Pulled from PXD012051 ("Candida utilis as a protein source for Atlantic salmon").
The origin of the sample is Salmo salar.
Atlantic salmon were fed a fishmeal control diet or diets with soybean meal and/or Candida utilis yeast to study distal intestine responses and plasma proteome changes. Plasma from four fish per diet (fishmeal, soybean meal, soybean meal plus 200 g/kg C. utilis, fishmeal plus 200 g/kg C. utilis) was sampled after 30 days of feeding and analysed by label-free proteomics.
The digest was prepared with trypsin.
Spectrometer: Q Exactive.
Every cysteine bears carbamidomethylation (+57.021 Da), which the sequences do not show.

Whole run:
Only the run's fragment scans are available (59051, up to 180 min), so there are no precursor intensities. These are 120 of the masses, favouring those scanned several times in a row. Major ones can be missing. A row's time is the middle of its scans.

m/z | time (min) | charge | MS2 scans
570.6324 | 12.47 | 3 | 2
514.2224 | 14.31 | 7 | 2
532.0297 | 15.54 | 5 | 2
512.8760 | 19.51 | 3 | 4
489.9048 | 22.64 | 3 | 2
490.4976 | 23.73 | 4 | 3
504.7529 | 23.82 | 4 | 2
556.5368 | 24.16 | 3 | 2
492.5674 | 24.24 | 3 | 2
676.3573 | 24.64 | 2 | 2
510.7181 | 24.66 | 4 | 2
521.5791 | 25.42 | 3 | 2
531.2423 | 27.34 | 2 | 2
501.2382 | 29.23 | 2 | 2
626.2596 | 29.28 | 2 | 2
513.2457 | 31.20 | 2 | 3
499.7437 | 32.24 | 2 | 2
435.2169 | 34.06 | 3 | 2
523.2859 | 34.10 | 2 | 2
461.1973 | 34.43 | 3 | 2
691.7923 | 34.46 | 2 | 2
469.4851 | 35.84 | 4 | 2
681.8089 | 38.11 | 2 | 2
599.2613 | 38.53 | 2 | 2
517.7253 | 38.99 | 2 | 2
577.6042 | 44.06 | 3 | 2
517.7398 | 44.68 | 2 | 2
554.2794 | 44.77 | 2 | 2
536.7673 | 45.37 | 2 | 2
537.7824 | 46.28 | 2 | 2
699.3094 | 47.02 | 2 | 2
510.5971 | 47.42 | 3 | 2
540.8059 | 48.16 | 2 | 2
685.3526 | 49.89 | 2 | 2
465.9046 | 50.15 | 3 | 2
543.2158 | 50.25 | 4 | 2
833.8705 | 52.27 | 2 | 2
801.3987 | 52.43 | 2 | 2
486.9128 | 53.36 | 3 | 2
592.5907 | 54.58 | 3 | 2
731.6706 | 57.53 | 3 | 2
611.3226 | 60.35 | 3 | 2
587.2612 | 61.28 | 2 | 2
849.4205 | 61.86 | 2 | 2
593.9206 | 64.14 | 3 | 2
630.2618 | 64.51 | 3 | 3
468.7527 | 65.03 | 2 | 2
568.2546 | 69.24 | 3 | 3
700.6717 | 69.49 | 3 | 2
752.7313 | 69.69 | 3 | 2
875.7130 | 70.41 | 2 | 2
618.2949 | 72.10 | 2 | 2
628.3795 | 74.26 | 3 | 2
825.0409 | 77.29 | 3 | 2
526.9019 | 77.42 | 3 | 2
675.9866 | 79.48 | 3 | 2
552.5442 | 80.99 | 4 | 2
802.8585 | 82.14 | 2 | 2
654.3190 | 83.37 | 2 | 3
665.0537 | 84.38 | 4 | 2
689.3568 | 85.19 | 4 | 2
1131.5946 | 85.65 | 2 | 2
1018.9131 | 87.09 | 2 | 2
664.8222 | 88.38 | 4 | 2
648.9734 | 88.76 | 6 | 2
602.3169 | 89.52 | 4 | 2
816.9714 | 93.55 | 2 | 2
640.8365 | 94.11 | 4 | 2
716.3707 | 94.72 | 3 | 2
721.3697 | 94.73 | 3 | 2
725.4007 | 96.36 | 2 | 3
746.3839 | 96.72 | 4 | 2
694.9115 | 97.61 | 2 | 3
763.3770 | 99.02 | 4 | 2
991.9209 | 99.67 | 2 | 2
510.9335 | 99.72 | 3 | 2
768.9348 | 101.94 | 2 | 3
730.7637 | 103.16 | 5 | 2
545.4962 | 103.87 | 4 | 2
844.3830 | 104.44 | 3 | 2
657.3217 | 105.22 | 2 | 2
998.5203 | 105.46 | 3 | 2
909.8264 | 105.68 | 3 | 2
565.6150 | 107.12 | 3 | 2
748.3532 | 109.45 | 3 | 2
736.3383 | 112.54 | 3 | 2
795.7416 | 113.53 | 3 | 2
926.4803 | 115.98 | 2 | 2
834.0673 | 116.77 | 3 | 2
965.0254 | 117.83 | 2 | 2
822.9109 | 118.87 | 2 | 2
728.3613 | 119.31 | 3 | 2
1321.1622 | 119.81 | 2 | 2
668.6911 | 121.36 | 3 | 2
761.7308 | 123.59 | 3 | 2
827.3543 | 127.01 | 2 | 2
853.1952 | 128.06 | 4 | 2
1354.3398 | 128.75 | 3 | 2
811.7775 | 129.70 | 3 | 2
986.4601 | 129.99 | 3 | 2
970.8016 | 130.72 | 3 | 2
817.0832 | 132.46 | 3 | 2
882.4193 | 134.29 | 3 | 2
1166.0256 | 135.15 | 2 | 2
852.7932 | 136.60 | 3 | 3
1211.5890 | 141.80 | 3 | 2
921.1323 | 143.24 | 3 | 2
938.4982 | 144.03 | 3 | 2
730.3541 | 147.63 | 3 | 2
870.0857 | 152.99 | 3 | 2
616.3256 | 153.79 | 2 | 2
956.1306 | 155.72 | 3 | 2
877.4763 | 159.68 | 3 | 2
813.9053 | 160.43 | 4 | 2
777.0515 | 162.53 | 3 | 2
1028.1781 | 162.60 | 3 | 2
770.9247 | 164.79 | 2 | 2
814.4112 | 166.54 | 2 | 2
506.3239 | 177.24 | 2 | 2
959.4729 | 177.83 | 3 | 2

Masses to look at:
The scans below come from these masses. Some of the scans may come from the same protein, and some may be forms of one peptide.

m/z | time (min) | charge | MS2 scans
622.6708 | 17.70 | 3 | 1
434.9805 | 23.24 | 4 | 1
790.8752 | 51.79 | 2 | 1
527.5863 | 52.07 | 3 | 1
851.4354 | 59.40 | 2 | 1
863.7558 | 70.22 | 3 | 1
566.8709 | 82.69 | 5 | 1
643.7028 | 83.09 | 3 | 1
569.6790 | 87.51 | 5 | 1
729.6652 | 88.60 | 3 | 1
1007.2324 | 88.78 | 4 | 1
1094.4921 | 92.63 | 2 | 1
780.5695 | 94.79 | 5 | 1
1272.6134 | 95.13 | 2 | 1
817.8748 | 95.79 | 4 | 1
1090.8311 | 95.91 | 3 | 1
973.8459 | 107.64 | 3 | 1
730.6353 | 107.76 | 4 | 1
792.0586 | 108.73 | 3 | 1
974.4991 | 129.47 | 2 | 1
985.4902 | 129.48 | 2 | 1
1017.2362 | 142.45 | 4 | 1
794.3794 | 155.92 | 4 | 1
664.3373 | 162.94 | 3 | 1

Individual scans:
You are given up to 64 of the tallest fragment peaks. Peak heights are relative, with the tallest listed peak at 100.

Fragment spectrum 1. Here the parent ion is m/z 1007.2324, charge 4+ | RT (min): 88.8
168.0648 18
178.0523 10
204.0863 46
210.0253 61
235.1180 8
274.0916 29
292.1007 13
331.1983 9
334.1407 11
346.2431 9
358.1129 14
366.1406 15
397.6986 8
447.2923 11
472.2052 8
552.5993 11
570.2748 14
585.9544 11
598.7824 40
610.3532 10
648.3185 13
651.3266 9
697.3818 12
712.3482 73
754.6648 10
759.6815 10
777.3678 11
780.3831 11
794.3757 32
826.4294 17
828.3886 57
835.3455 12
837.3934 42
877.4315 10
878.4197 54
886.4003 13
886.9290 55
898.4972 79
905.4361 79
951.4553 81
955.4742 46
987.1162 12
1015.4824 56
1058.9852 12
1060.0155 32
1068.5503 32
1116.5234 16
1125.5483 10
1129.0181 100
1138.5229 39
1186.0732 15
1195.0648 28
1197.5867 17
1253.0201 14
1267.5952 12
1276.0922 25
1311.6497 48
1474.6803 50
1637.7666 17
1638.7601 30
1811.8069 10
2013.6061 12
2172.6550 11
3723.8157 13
Possible peptides:
1. ASRPFSMQPHGVQYSVEQSGTLYYNELEESYTAKK isolated at M+1	99%
Explained peaks:
- 346.2431: y3
- 447.2923: y4
- 610.3532: y5
- 697.3818: y6
- 826.4294: y7
- 955.4742: y8
- 1068.5503: y9
- 1197.5867: y10
- 1311.6497: y11
- 1474.6803: y12
- 1637.7666: y13
- 777.3678: b7
- 905.4361: b8
- 570.2748: b10++
- 598.7824: b11++
- 648.3185: b12++
- 712.3482: b13++
- 837.3934: b15++
- 886.9290: b16++
- 951.4553: b17++
- 1015.4824: b18++
- 1058.9852: b19++
- 1276.0922: b23++
- 828.3886: b15-H2O++
- 878.4197: b16-NH3++
- 1129.0181: b21-H2O++
- 1186.0732: b22-NH3++
- 1267.5952: b23-NH3++
- 877.4315: a8
- 235.1180: internal PH
- 1638.7601: y13 iso1

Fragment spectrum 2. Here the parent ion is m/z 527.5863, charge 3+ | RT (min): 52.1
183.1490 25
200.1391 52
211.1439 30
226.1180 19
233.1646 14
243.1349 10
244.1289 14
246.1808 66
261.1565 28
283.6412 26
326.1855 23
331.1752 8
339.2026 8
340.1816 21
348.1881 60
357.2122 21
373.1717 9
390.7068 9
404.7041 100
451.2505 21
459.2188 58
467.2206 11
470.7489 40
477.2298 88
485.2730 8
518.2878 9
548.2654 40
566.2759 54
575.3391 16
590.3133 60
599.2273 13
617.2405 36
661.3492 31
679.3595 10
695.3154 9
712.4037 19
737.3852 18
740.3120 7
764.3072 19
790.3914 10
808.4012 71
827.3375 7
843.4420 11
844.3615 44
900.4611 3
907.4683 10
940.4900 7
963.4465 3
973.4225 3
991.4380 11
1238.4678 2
Possible peptides:
1. NIKEDEDFIESNK	99%
Explained peaks:
- 261.1565: y2
- 348.1881: y3
- 477.2298: y4
- 590.3133: y5
- 737.3852: y6
- 485.2730: b4
- 844.3615: b7
- 991.4380: b8
- 244.1289: y2-NH3
- 459.2188: y4-H2O
- 963.4465: y8-H2O
- 339.2026: b3-NH3
- 827.3375: b7-NH3
- 973.4225: b8-H2O
- 200.1391: a2
- 373.1717: internal KED

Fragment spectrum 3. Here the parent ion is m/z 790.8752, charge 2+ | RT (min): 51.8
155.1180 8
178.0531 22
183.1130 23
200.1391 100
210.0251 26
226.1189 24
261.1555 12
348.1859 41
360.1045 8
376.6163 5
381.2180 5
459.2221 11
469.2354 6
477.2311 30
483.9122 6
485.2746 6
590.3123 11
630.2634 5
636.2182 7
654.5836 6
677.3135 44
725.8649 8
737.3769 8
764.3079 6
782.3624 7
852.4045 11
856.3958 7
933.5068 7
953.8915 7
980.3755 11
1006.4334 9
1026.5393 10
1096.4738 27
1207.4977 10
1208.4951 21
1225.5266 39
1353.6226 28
Same neutral mass as scan 2, at another charge and at about the same time. The peaks in common include scan 2's b4, y2, y3, y4, y5 and y6.
Possible peptides:
1. NIKEDEDFIESNK	99%
Explained peaks:
- 261.1555: y2
- 348.1859: y3
- 477.2311: y4
- 590.3123: y5
- 737.3769: y6
- 852.4045: y7
- 1096.4738: y9
- 1225.5266: y10
- 1353.6226: y11
- 677.3135: y11++
- 485.2746: b4
- 459.2221: y4-H2O
- 1207.4977: y10-H2O
- 1208.4951: y10-NH3
- 200.1391: a2
- 782.3624: precursor-NH3++
- 360.1045: internal DED

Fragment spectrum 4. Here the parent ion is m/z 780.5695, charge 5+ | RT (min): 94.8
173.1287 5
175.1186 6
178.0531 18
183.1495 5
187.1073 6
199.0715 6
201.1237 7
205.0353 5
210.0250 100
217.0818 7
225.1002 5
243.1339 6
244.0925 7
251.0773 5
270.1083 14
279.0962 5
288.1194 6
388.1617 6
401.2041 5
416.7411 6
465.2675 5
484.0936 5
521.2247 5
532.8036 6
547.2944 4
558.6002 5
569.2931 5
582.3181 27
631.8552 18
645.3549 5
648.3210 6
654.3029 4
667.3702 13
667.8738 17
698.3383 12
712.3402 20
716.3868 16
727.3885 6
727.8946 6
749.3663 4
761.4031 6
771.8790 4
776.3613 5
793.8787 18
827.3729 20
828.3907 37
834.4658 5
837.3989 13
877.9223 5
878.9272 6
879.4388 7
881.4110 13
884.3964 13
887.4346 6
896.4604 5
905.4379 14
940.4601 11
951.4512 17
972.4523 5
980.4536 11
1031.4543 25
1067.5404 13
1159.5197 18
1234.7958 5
Possible peptides:
1. ASRPFSMQPHGVQYSVEQSGTLYYNELEESYTAK isolated at M+2	85%
Explained peaks:
- 569.2931: y5
- 698.3383: y6
- 827.3729: y7
- 940.4601: y8
- 905.4379: b8
- 648.3210: b12++
- 712.3402: b13++
- 793.8787: b14++
- 837.3989: b15++
- 558.6002: b15+++
- 951.4512: b17++
- 201.1237: y2-NH3
- 828.3907: b15-H2O++
- 877.9223: b16-H2O++

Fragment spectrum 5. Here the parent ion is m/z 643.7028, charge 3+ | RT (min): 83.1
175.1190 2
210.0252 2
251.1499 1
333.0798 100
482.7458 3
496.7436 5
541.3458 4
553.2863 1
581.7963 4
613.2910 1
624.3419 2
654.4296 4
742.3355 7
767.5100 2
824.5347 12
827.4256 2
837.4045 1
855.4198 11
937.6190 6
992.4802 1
Possible peptides:
1. ERTPEELHLGILGPVIR	99%
Explained peaks:
- 175.1190: y1
- 541.3458: y5
- 654.4296: y6
- 767.5100: y7
- 824.5347: y8
- 937.6190: y9
- 613.2910: b5
- 742.3355: b6
- 855.4198: b7
- 992.4802: b8
- 496.7436: b8++
- 553.2863: b9++
- 581.7963: b10++
- 837.4045: b7-H2O
- 827.4256: a7

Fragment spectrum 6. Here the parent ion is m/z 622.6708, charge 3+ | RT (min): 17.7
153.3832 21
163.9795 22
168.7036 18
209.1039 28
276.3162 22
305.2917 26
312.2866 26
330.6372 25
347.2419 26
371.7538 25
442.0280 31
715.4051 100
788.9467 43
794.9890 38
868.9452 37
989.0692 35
Possible peptides:
1. KCFPAVHKPRPSGEVR isolated at M+1	60%
Explained peaks:
- 715.4051: y13++
- 788.9467: y14++
- 868.9452: y15++

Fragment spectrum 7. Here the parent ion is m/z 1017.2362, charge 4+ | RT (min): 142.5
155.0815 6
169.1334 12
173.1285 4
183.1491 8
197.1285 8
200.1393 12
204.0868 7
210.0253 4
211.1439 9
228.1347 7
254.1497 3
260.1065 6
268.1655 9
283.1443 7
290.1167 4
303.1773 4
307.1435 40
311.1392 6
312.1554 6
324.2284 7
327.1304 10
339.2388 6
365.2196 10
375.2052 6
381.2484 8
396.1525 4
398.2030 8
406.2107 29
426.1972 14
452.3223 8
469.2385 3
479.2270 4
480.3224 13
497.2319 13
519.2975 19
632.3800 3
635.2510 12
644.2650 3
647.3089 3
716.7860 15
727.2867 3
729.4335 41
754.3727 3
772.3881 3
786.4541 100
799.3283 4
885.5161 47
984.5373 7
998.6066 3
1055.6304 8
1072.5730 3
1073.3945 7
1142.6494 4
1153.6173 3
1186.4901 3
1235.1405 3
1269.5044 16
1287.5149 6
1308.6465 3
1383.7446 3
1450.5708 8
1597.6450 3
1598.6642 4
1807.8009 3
Possible peptides:
1. DGGPVADDADCITYFYYSAVDPVKDTSSGLVGPLLVCK isolated at M+1	99%
Explained peaks:
- 307.1435: y2
- 406.2107: y3
- 519.2975: y4
- 632.3800: y5
- 729.4335: y6
- 365.2196: y6++
- 786.4541: y7
- 885.5161: y8
- 998.6066: y9
- 1055.6304: y10
- 1142.6494: y11
- 327.1304: b4
- 426.1972: b5
- 497.2319: b6
- 727.2867: b8
- 1073.3945: b11
- 1287.5149: b13
- 1450.5708: b14
- 1597.6450: b15
- 290.1167: y2-NH3
- 479.2270: b6-H2O
- 1269.5044: b13-H2O
- 398.2030: a5
- 469.2385: a6
- 155.0815: internal GP
- 169.1334: internal PV-CO
- 183.1491: internal PL-CO
- 197.1285: internal PV
- 211.1439: internal PL
- 254.1497: internal GPV
- 260.1065: internal VC
- 268.1655: internal PVA
- 283.1443: internal YF-CO
- 311.1392: internal YF
- 312.1554: internal VDP
- 324.2284: internal PLL
- 381.2484: internal GPLL

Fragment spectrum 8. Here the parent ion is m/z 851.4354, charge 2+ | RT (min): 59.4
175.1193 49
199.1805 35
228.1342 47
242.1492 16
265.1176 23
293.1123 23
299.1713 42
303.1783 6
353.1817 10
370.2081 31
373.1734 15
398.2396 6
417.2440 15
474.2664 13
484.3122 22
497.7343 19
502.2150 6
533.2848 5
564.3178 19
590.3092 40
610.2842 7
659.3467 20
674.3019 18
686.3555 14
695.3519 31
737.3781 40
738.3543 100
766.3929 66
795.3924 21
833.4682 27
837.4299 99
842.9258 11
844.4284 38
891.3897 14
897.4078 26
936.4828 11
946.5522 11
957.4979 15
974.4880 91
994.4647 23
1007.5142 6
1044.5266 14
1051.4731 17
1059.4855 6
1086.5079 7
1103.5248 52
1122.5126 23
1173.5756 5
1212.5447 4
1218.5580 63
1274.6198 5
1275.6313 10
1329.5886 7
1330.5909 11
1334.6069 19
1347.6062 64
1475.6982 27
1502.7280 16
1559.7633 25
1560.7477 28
Possible peptides:
1. LLKEDEHAAMFLER	99%
Explained peaks:
- 175.1193: y1
- 417.2440: y3
- 564.3178: y4
- 695.3519: y5
- 766.3929: y6
- 837.4299: y7
- 974.4880: y8
- 1103.5248: y9
- 1218.5580: y10
- 1347.6062: y11
- 674.3019: y11++
- 1475.6982: y12
- 738.3543: y12++
- 484.3122: b4
- 936.4828: b8
- 1007.5142: b9
- 1086.5079: y9-NH3
- 1329.5886: y11-H2O
- 1330.5909: y11-NH3
- 199.1805: a2
- 842.9258: precursor-NH3++
- 373.1734: internal KED
- 502.2150: internal KEDE

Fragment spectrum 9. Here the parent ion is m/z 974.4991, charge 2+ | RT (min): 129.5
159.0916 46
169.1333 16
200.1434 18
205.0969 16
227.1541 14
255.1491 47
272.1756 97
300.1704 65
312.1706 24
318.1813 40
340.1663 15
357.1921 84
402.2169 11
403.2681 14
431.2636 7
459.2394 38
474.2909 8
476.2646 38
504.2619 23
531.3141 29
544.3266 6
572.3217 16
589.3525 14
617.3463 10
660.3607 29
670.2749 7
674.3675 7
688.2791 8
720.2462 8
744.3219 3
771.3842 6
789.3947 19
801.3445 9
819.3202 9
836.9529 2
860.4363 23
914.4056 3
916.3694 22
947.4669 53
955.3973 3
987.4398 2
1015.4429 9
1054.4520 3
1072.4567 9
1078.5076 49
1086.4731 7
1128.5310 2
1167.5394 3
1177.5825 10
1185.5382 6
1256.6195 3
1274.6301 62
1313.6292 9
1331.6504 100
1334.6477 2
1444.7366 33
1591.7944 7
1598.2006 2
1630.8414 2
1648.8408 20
Possible peptides:
1. WLGFLGPVMSAEEGDVIK	99%
Explained peaks:
- 474.2909: y4
- 531.3141: y5
- 660.3607: y6
- 789.3947: y7
- 860.4363: y8
- 947.4669: y9
- 1078.5076: y10
- 1177.5825: y11
- 1274.6301: y12
- 1331.6504: y13
- 1444.7366: y14
- 1591.7944: y15
- 1648.8408: y16
- 300.1704: b2
- 357.1921: b3
- 504.2619: b4
- 617.3463: b5
- 674.3675: b6
- 771.3842: y7-H2O
- 1256.6195: y12-H2O
- 1313.6292: y13-H2O
- 272.1756: a2
- 476.2646: a4
- 589.3525: a5
- 205.0969: internal GF
- 318.1813: internal LGF
- 431.2636: internal LGFL
- 159.0916: immonium W

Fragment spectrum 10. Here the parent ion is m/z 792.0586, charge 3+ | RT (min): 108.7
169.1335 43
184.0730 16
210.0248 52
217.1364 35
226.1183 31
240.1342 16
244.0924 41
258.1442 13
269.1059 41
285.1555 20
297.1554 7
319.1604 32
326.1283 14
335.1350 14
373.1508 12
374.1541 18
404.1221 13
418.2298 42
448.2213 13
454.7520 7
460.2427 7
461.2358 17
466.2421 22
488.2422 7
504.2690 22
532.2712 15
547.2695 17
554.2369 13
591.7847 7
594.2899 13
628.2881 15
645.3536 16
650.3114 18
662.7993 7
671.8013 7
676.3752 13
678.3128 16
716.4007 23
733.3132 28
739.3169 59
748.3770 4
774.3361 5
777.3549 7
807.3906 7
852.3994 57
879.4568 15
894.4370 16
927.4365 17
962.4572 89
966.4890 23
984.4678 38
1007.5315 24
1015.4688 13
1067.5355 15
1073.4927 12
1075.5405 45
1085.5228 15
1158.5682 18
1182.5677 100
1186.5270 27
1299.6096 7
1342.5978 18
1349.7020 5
Possible peptides:
1. MHGIN(+0.98)GQLYGNLLGLNMEVGDK	95%
Explained peaks:
- 319.1604: y3
- 418.2298: y4
- 547.2695: y5
- 678.3128: y6
- 962.4572: y9
- 1075.5405: y10
- 748.3770: y21+++
- 269.1059: b2
- 326.1283: b3
- 554.2369: b5
- 739.3169: b7
- 852.3994: b8
- 1015.4688: b9
- 1186.5270: b11
- 1299.6096: b12
- 650.3114: b12++
- 774.3361: y7-H2O
- 285.1555: internal GNL
- 335.1350: internal YGN
- 448.2213: internal LYGN

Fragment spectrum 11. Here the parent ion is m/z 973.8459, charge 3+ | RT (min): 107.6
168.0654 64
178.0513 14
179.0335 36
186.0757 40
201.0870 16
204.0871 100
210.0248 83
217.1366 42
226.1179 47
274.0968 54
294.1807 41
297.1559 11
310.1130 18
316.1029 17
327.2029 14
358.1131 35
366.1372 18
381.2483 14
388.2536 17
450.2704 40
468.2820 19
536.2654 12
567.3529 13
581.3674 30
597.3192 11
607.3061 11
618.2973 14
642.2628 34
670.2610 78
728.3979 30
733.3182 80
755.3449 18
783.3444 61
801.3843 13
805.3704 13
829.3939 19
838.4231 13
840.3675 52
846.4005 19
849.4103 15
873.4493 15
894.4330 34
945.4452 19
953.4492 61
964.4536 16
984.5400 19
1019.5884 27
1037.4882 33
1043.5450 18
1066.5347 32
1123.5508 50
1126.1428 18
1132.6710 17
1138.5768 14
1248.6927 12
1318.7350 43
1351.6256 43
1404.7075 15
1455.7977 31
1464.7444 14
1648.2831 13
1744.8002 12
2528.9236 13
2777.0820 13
Possible peptides:
1. SADMQHLGILGPMIHADIGDKVNIVFK	90%
Explained peaks:
- 294.1807: y2
- 1019.5884: y9
- 1132.6710: y10
- 1318.7350: y12
- 1455.7977: y13
- 728.3979: y13++
- 670.2610: b6
- 783.3444: b7
- 840.3675: b8
- 953.4492: b9
- 1066.5347: b10
- 1123.5508: b11
- 1464.7444: b14
- 894.4330: b17++
- 642.2628: a6
- 755.3449: a7
- 327.2029: internal VNI
- 381.2483: internal ILGP

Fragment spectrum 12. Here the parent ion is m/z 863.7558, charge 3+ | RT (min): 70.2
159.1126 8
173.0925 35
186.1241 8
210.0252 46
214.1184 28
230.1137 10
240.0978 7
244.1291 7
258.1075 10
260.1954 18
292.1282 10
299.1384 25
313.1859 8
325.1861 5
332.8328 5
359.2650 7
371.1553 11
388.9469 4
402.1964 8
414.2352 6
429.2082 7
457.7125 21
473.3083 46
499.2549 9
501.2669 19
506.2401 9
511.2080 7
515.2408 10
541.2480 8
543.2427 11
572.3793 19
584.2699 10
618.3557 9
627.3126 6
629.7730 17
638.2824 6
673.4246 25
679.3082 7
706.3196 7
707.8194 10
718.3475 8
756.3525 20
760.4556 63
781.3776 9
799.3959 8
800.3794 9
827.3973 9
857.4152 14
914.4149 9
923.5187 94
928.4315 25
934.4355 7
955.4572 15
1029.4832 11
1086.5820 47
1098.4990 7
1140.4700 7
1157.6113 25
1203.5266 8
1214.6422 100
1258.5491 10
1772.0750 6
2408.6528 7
Possible peptides:
1. TAGPTDKQETCSVGAYYSTVNVIK	99%
Explained peaks:
- 260.1954: y2
- 359.2650: y3
- 473.3083: y4
- 572.3793: y5
- 673.4246: y6
- 760.4556: y7
- 923.5187: y8
- 1086.5820: y9
- 1157.6113: y10
- 1214.6422: y11
- 173.0925: b2
- 230.1137: b3
- 543.2427: b6
- 799.3959: b8
- 928.4315: b9
- 1029.4832: b10
- 515.2408: b10++
- 781.3776: b8-H2O
- 506.2401: b10-H2O++
- 1258.5491: b12-H2O
- 629.7730: b12-H2O++
- 679.3082: b13-H2O++
- 707.8194: b14-H2O++
- 186.1241: internal VN-CO
- 214.1184: internal VN
- 240.0978: internal QE-H2O
- 244.1291: internal DK
- 258.1075: internal QE
- 292.1282: internal GAY
- 313.1859: internal VNV
- 371.1553: internal GPTD
- 402.1964: internal STVN
- 414.2352: internal TVNV

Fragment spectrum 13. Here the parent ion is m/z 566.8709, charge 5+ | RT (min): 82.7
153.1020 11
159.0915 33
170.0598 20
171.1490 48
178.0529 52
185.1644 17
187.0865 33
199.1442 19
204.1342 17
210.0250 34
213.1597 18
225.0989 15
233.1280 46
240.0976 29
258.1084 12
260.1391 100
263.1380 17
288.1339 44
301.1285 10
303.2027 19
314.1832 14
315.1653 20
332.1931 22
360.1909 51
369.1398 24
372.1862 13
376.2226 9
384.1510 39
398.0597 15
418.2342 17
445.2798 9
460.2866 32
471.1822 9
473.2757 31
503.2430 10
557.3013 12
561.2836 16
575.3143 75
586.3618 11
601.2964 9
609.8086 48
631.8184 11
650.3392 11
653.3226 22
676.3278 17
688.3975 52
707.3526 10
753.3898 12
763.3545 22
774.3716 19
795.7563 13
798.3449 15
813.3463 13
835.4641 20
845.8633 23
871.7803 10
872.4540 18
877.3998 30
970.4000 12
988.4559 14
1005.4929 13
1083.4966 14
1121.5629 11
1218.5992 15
Possible peptides:
1. TWEQEMYHGLIHSPGNDFIDKQGK	90%
Explained peaks:
- 204.1342: y2
- 332.1931: y3
- 460.2866: y4
- 575.3143: y5
- 688.3975: y6
- 835.4641: y7
- 418.2342: y7++
- 1121.5629: y10
- 561.2836: y10++
- 1218.5992: y11
- 609.8086: y11++
- 653.3226: y12++
- 288.1339: b2
- 763.3545: b12++
- 314.1832: y3-H2O
- 315.1653: y3-NH3
- 557.3013: y5-H2O
- 601.2964: y11-NH3++
- 798.3449: b13-NH3++
- 260.1391: a2
- 225.0989: internal HS
- 240.0976: internal EQ-H2O
- 258.1084: internal EQ
- 301.1285: internal YH
- 372.1862: internal DKQ
- 384.1510: internal PGND
- 159.0915: immonium W

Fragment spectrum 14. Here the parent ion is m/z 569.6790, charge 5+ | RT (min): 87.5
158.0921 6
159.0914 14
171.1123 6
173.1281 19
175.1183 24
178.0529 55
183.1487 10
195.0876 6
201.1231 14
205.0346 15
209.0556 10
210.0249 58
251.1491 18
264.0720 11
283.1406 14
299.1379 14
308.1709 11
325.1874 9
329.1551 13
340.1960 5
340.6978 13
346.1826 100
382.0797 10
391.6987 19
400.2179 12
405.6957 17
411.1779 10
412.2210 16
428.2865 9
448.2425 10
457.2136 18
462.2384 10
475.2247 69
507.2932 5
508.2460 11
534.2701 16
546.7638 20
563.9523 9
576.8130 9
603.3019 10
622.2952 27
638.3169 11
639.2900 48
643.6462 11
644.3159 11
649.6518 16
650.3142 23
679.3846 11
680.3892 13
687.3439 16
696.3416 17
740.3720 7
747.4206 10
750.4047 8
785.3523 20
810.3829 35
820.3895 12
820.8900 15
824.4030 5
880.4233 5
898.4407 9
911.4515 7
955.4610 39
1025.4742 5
Possible peptides:
1. GDKVSWHLSGLGSEADIHGLYFEGNR	99%
Explained peaks:
- 175.1183: y1
- 346.1826: y3
- 475.2247: y4
- 622.2952: y5
- 785.3523: y6
- 898.4407: y7
- 955.4610: y8
- 546.7638: y9++
- 603.3019: y10++
- 696.3416: y12++
- 400.2179: b4
- 810.3829: b7
- 405.6957: b7++
- 462.2384: b8++
- 534.2701: b10++
- 820.3895: b16++
- 649.6518: b19+++
- 687.3439: b20+++
- 158.0921: y1-NH3
- 329.1551: y3-NH3
- 457.2136: y4-H2O
- 880.4233: y7-H2O
- 283.1406: b3-H2O
- 171.1123: internal GL
- 173.1281: internal LS-CO
- 195.0876: internal HG
- 201.1231: internal LS
- 251.1491: internal HL
- 308.1709: internal IHG
- 411.1779: internal SWH
- 159.0914: immonium W
- 820.8900: b16++ iso1

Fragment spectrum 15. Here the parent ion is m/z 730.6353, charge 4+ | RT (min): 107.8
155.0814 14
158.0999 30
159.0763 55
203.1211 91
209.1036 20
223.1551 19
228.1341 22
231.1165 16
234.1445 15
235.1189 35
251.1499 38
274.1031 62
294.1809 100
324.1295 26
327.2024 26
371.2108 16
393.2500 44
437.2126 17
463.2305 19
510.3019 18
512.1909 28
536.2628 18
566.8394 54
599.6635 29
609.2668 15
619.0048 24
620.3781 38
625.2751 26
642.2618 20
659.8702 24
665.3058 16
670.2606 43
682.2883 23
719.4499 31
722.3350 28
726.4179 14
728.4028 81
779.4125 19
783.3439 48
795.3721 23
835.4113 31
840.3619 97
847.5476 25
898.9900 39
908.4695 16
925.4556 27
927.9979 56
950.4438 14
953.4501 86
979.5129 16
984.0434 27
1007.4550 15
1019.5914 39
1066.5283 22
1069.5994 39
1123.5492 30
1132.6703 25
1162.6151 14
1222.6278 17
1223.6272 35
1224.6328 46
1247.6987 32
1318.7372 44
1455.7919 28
The same neutral mass as scan 11, at another charge and at about the same time. Shared peaks include scan 11's b10, b11, y2, y9, y10, y12, y13 and y13++.
Possible peptides:
1. SADMQHLGILGPMIHADIGDKVNIVFK	99%
Explained peaks:
- 294.1809: y2
- 393.2500: y3
- 620.3781: y5
- 719.4499: y6
- 847.5476: y7
- 1019.5914: y9
- 510.3019: y9++
- 1132.6703: y10
- 566.8394: y10++
- 1247.6987: y11
- 1318.7372: y12
- 659.8702: y12++
- 1455.7919: y13
- 728.4028: y13++
- 898.9900: y16++
- 599.6635: y16+++
- 984.0434: y18++
- 159.0763: b2
- 274.1031: b3
- 670.2606: b6
- 783.3439: b7
- 840.3619: b8
- 953.4501: b9
- 1066.5283: b10
- 1123.5492: b11
- 642.2618: a6
- 925.4556: a9
- 155.0814: internal GP
- 209.1036: internal HA
- 223.1551: internal HL-CO
- 228.1341: internal NI
- 251.1499: internal HL
- 324.1295: internal HAD
- 327.2024: internal VNI
- 437.2126: internal IHAD
- 512.1909: internal DMQH
- 665.3058: internal PMIHAD

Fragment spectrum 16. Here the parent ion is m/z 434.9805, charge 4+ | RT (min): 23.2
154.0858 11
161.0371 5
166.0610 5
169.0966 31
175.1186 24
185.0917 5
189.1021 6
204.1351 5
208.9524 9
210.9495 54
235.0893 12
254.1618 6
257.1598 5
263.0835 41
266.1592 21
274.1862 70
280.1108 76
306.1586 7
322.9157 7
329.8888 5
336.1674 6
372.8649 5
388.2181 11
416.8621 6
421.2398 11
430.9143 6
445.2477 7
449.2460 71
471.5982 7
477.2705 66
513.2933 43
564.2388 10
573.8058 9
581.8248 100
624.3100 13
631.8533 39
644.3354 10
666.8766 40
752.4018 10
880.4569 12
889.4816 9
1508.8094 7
Possible peptides:
1. CFPAVHKPRPSGEVR	99%
Explained peaks:
- 175.1186: y1
- 274.1862: y2
- 644.3354: y6
- 449.2460: y8++
- 513.2933: y9++
- 581.8248: y10++
- 388.2181: y10+++
- 421.2398: y11+++
- 666.8766: y12++
- 477.2705: y13+++
- 257.1598: y2-NH3
- 880.4569: y8-NH3
- 280.1108: a2
- 169.0966: internal PA
- 185.0917: internal PS
- 254.1618: internal PR
- 266.1592: internal HK
- 624.3100: internal PRPSGE

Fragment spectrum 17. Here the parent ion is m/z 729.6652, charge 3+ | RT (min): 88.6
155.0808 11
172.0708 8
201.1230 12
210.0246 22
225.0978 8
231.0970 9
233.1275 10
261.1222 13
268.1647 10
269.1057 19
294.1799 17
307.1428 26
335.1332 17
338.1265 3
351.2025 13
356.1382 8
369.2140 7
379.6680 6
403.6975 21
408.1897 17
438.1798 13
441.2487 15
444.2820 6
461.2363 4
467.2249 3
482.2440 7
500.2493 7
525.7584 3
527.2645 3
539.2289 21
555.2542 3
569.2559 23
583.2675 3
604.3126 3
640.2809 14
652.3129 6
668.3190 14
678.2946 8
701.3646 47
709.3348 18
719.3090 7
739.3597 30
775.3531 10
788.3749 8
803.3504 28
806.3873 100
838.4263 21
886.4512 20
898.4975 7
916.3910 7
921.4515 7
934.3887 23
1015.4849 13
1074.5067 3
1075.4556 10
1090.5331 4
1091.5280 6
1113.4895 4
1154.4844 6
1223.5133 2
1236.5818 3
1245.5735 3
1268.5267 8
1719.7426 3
Possible peptides:
1. MHSINGYMYGNLPGLTMCK	99%
Explained peaks:
- 307.1428: y2
- 438.1798: y3
- 539.2289: y4
- 652.3129: y5
- 709.3348: y6
- 806.3873: y7
- 403.6975: y7++
- 1090.5331: y10
- 269.1057: b2
- 356.1382: b3
- 583.2675: b5
- 640.2809: b6
- 803.3504: b7
- 934.3887: b8
- 1154.4844: b10
- 1268.5267: b11
- 788.3749: y7-H2O
- 1236.5818: y11-NH3
- 338.1265: b3-H2O
- 775.3531: a7
- 155.0808: internal PG
- 172.0708: internal NG
- 201.1230: internal SI
- 225.0978: internal HS
- 268.1647: internal LPG
- 335.1332: internal NGY
- 369.2140: internal PGLT
- 500.2493: internal PGLTM

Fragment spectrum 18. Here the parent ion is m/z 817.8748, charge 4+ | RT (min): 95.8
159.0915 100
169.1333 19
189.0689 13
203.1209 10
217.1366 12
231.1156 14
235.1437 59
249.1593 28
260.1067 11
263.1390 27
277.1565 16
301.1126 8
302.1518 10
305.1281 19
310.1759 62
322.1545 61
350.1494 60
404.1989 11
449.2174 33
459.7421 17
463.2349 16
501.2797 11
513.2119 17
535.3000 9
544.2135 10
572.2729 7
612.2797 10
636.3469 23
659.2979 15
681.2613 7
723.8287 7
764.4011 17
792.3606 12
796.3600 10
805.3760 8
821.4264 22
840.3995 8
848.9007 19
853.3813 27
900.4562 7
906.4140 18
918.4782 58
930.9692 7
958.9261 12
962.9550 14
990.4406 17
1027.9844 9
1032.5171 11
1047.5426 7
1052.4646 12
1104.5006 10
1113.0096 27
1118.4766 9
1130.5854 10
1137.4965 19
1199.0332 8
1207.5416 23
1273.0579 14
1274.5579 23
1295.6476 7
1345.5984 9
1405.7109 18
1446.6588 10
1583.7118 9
Possible peptides:
1. VYWYLMGMGNEIDIHTAHFHGHSFDYK	99%
Explained peaks:
- 310.1759: y2
- 572.2729: y4
- 659.2979: y5
- 796.3600: y6
- 853.3813: y7
- 990.4406: y8
- 1274.5579: y10
- 1345.5984: y11
- 1446.6588: y12
- 723.8287: y12++
- 1583.7118: y13
- 792.3606: y13++
- 848.9007: y14++
- 906.4140: y15++
- 962.9550: y16++
- 1113.0096: y19++
- 263.1390: b2
- 449.2174: b3
- 612.2797: b4
- 1104.5006: y19-NH3++
- 235.1437: a2
- 189.0689: internal MG
- 249.1593: internal YL-CO
- 277.1565: internal YL
- 301.1126: internal GNE
- 302.1518: internal LMG
- 322.1545: internal YW-CO
- 350.1494: internal YW
- 463.2349: internal WYL
- 513.2119: internal YWY
- 159.0915: immonium W

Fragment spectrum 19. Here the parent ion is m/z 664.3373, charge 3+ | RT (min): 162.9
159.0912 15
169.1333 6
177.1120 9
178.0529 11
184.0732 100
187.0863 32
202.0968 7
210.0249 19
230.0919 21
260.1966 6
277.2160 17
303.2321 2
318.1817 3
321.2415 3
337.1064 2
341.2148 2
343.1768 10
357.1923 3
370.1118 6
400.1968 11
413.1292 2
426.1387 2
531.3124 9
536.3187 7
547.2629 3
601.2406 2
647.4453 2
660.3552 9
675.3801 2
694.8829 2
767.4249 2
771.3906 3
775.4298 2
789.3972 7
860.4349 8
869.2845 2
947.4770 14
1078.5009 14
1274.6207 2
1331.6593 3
Relative to scan 9, the neutral mass is about 43.01 Da heavier. Shared peaks include that scan's y5, y7, y8, y9, y10 and y12. Moved by the same mass: that scan's b2 to 343.1768, b3 to 400.1968, b4 to 547.2629, b5 to 660.3552.
Possible peptides:
1. (+43.01)-WLGFLGPVMSAEEGDVIK	90%
Explained peaks:
- 260.1966: y2
- 531.3124: y5
- 789.3972: y7
- 860.4349: y8
- 947.4770: y9
- 1078.5009: y10
- 1274.6207: y12
- 230.0919: b1
- 343.1768: b2
- 400.1968: b3
- 547.2629: b4
- 660.3552: b5
- 1331.6593: b12
- 771.3906: y7-H2O
- 202.0968: a1
- 318.1817: internal LGF
- 159.0912: immonium W

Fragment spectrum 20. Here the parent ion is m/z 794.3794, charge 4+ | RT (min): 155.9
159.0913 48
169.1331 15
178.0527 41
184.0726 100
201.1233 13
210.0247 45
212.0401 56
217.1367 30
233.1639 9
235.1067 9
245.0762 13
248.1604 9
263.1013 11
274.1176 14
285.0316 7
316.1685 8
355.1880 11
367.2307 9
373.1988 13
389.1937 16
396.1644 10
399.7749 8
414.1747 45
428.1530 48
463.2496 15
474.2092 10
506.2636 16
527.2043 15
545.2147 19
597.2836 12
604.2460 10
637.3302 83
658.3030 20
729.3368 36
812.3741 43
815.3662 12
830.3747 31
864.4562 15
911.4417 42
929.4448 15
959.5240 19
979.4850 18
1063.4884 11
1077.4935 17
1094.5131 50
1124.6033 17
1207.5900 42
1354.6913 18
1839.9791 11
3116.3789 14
Possible peptides:
1. EFHMLATVFDENLSWFLDDNINQFTK	90%
Explained peaks:
- 248.1604: y2
- 637.3302: y5
- 864.4562: y7
- 979.4850: y8
- 1094.5131: y9
- 1207.5900: y10
- 414.1747: b3
- 545.2147: b4
- 658.3030: b5
- 729.3368: b6
- 830.3747: b7
- 929.4448: b8
- 506.2636: y4-NH3
- 1077.4935: y9-NH3
- 396.1644: b3-H2O
- 527.2043: b4-H2O
- 812.3741: b7-H2O
- 911.4417: b8-H2O
- 201.1233: internal TV
- 235.1067: internal FD-CO
- 245.0762: internal DE
- 263.1013: internal FD
- 274.1176: internal SW
- 316.1685: internal MLA
- 159.0913: immonium W

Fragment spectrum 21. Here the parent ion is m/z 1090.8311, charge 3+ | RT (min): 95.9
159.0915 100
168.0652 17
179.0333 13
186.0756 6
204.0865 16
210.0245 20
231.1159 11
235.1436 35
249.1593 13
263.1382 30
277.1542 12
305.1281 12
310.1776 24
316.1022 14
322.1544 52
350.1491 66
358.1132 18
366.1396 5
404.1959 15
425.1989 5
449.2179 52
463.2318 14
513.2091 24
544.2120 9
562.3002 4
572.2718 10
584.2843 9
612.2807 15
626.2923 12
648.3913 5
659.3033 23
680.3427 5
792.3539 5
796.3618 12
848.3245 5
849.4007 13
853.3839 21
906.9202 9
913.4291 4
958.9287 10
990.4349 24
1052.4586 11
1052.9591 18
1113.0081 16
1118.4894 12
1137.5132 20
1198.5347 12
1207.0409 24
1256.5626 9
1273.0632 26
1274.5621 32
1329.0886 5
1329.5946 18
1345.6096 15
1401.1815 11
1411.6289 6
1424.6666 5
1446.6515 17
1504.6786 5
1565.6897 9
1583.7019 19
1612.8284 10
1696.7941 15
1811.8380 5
Possible peptides:
1. VYWYLMGMGNEIDIHTAHFHGHSFDYK isolated at M+2	98%
Explained peaks:
- 310.1776: y2
- 425.1989: y3
- 572.2718: y4
- 659.3033: y5
- 796.3618: y6
- 853.3839: y7
- 990.4349: y8
- 1137.5132: y9
- 1274.5621: y10
- 1345.6096: y11
- 1446.6515: y12
- 1583.7019: y13
- 792.3539: y13++
- 1696.7941: y14
- 1811.8380: y15
- 1113.0081: y19++
- 1207.0409: y21++
- 1329.0886: y23++
- 263.1382: b2
- 449.2179: b3
- 612.2807: b4
- 913.4291: b7
- 1256.5626: y10-H2O
- 1565.6897: y13-H2O
- 1198.5347: y21-NH3++
- 235.1436: a2
- 584.2843: a4
- 249.1593: internal YL-CO
- 277.1542: internal YL
- 322.1544: internal YW-CO
- 350.1491: internal YW
- 463.2318: internal WYL
- 513.2091: internal YWY
- 626.2923: internal YWYL
- 159.0915: immonium W
- 1329.5946: y23++ iso1

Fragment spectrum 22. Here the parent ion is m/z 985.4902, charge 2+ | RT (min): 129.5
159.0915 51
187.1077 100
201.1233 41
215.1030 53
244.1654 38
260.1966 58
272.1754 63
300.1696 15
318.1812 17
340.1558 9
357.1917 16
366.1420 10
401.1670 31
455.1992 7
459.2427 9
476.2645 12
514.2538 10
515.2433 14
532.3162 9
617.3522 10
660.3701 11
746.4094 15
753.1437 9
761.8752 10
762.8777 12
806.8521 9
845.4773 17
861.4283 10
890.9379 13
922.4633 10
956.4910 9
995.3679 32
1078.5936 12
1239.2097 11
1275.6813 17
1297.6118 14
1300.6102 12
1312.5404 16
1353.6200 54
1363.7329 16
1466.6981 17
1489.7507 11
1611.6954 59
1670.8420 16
Possible peptides:
1. WLGFLGPVMSAEEGDVIK and a sodium ion in place of a proton (+21.982 Da), position not fixed by the fragments	40%
Explained peaks:
- 260.1966: y2
- 1353.6200: y13
- 1466.6981: y14
- 300.1696: b2
- 357.1917: b3
- 617.3522: b5
- 1611.6954: b15
- 272.1754: a2
- 318.1812: internal LGF
- 401.1670: internal EGDV
- 159.0915: immonium W

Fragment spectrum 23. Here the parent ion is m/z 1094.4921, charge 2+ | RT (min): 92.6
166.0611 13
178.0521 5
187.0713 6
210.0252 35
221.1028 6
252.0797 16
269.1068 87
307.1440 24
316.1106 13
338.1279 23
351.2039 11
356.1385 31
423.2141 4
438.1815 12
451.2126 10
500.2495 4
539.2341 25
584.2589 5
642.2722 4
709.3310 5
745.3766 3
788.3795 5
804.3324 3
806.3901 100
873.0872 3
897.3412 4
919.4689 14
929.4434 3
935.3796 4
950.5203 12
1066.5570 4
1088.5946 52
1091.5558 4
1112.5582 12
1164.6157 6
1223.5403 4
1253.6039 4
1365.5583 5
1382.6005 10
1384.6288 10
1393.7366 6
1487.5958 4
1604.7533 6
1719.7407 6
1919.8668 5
Against scan 17, this peptide measures about 1.00 Da heavier. The peaks in common include that scan's b2, b3, y2, y3, y4, y6 and y7. Moved by the same mass: that scan's b5 to 584.2589, b7 to 804.3324, b8 to 935.3796.
Possible peptides:
1. MHSIN(+0.98)GYMYGNLPGLTMCK	99%
Explained peaks:
- 307.1440: y2
- 438.1815: y3
- 539.2341: y4
- 709.3310: y6
- 806.3901: y7
- 919.4689: y8
- 1253.6039: y11
- 1384.6288: y12
- 1604.7533: y14
- 1719.7407: y15
- 1919.8668: y17
- 269.1068: b2
- 356.1385: b3
- 584.2589: b5
- 804.3324: b7
- 935.3796: b8
- 1382.6005: b12
- 788.3795: y7-H2O
- 338.1279: b3-H2O
- 451.2126: b4-H2O
- 1365.5583: b12-NH3

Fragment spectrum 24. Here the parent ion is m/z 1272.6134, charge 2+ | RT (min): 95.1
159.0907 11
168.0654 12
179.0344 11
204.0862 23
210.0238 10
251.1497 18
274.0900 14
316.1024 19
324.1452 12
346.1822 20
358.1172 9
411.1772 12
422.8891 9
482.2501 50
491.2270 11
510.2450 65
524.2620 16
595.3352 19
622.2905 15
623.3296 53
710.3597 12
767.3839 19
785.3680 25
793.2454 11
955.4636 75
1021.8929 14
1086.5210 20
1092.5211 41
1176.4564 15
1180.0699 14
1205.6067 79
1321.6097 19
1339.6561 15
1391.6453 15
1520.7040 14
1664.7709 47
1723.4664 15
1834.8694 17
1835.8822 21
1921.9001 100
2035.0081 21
Against scan 14, the neutral mass is about 300.15 Da lighter. Shared peaks include scan 14's y3, y5 and y8. Moved by the same mass: scan 14's b7 to 510.2450 (b4 here).
Possible peptides:
1. VSWHLSGLGSEADIHGLYFEGNR	99%
Explained peaks:
- 346.1822: y3
- 622.2905: y5
- 955.4636: y8
- 1092.5211: y9
- 1205.6067: y10
- 1520.7040: y13
- 1664.7709: y15
- 1834.8694: y17
- 1921.9001: y18
- 2035.0081: y19
- 1086.5210: y20++
- 510.2450: b4
- 623.3296: b5
- 710.3597: b6
- 767.3839: b7
- 1321.6097: b13-H2O
- 482.2501: a4
- 595.3352: a5
- 251.1497: internal HL
- 324.1452: internal WH
- 411.1772: internal SWH
- 524.2620: internal SWHL
- 159.0907: immonium W
- 1835.8822: y17 iso1

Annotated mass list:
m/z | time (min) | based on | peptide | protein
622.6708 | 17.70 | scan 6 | KCFPAVHKPRPSGEVR isolated at M+1 (uncertain) | ferroxidase (A0A1S3KL83), if the peptide is right
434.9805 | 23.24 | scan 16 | CFPAVHKPRPSGEVR | ferroxidase (A0A1S3KL83)
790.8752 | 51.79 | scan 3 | NIKEDEDFIESNK | ferroxidase (A0A1S3KL83)
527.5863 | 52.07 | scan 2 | NIKEDEDFIESNK | ferroxidase (A0A1S3KL83)
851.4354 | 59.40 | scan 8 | LLKEDEHAAMFLER | ferroxidase (A0A1S3KL83)
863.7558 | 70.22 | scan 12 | TAGPTDKQETCSVGAYYSTVNVIK | ferroxidase (A0A1S3KL83)
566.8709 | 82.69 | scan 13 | TWEQEMYHGLIHSPGNDFIDKQGK | ferroxidase (A0A1S3KL83)
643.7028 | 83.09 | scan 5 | ERTPEELHLGILGPVIR | ferroxidase (A0A1S3KL83)
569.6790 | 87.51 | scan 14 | GDKVSWHLSGLGSEADIHGLYFEGNR | ferroxidase (A0A1S3KL83)
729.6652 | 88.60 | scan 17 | MHSINGYMYGNLPGLTMCK | ferroxidase (A0A1S3KL83)
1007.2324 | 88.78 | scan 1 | ASRPFSMQPHGVQYSVEQSGTLYYNELEESYTAKK isolated at M+1 | ferroxidase (A0A1S3KL83)
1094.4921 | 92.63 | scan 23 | MHSIN(+0.98)GYMYGNLPGLTMCK | ferroxidase (A0A1S3KL83)
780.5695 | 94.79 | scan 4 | ASRPFSMQPHGVQYSVEQSGTLYYNELEESYTAK isolated at M+2 | ferroxidase (A0A1S3KL83)
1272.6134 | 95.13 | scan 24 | VSWHLSGLGSEADIHGLYFEGNR | ferroxidase (A0A1S3KL83)
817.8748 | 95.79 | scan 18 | VYWYLMGMGNEIDIHTAHFHGHSFDYK | ferroxidase (A0A1S3KL83)
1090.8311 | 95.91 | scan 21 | VYWYLMGMGNEIDIHTAHFHGHSFDYK isolated at M+2 | ferroxidase (A0A1S3KL83)
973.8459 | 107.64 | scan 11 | SADMQHLGILGPMIHADIGDKVNIVFK | ferroxidase (A0A1S3KL83)
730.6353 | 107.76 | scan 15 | SADMQHLGILGPMIHADIGDKVNIVFK | ferroxidase (A0A1S3KL83)
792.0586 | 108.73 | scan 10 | MHGIN(+0.98)GQLYGNLLGLNMEVGDK | ferroxidase (A0A1S3KL83)
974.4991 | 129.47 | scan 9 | WLGFLGPVMSAEEGDVIK | ferroxidase (A0A1S3KL83)
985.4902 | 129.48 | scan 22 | WLGFLGPVMSAEEGDVIK with a sodium ion in place of a proton (+21.982 Da) (unlocalised) (only a guess) | ferroxidase (A0A1S3KL83), if the peptide is right
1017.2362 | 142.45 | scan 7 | DGGPVADDADCITYFYYSAVDPVKDTSSGLVGPLLVCK isolated at M+1 | ferroxidase (A0A1S3KL83)
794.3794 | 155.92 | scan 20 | EFHMLATVFDENLSWFLDDNINQFTK | ferroxidase (A0A1S3KL83)
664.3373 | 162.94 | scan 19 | (+43.01)-WLGFLGPVMSAEEGDVIK | ferroxidase (A0A1S3KL83)

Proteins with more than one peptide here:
- Scans 1, 2, 3, 4, 5, 7, 8, 9, 10, 11, 12, 13, 14, 15, 16, 17, 18, 19, 20, 21, 23 and 24: 17 peptides of ferroxidase (cp, A0A1S3KL83). These scans cover residues 48-61, 92-109, 401-415, 480-496, 511-545, 579-616, 631-656, 674-718, 804-827, 853-879, 918-941 and 1000-1061 of its 1122 residues. Scans 6 and 22 may belong here too.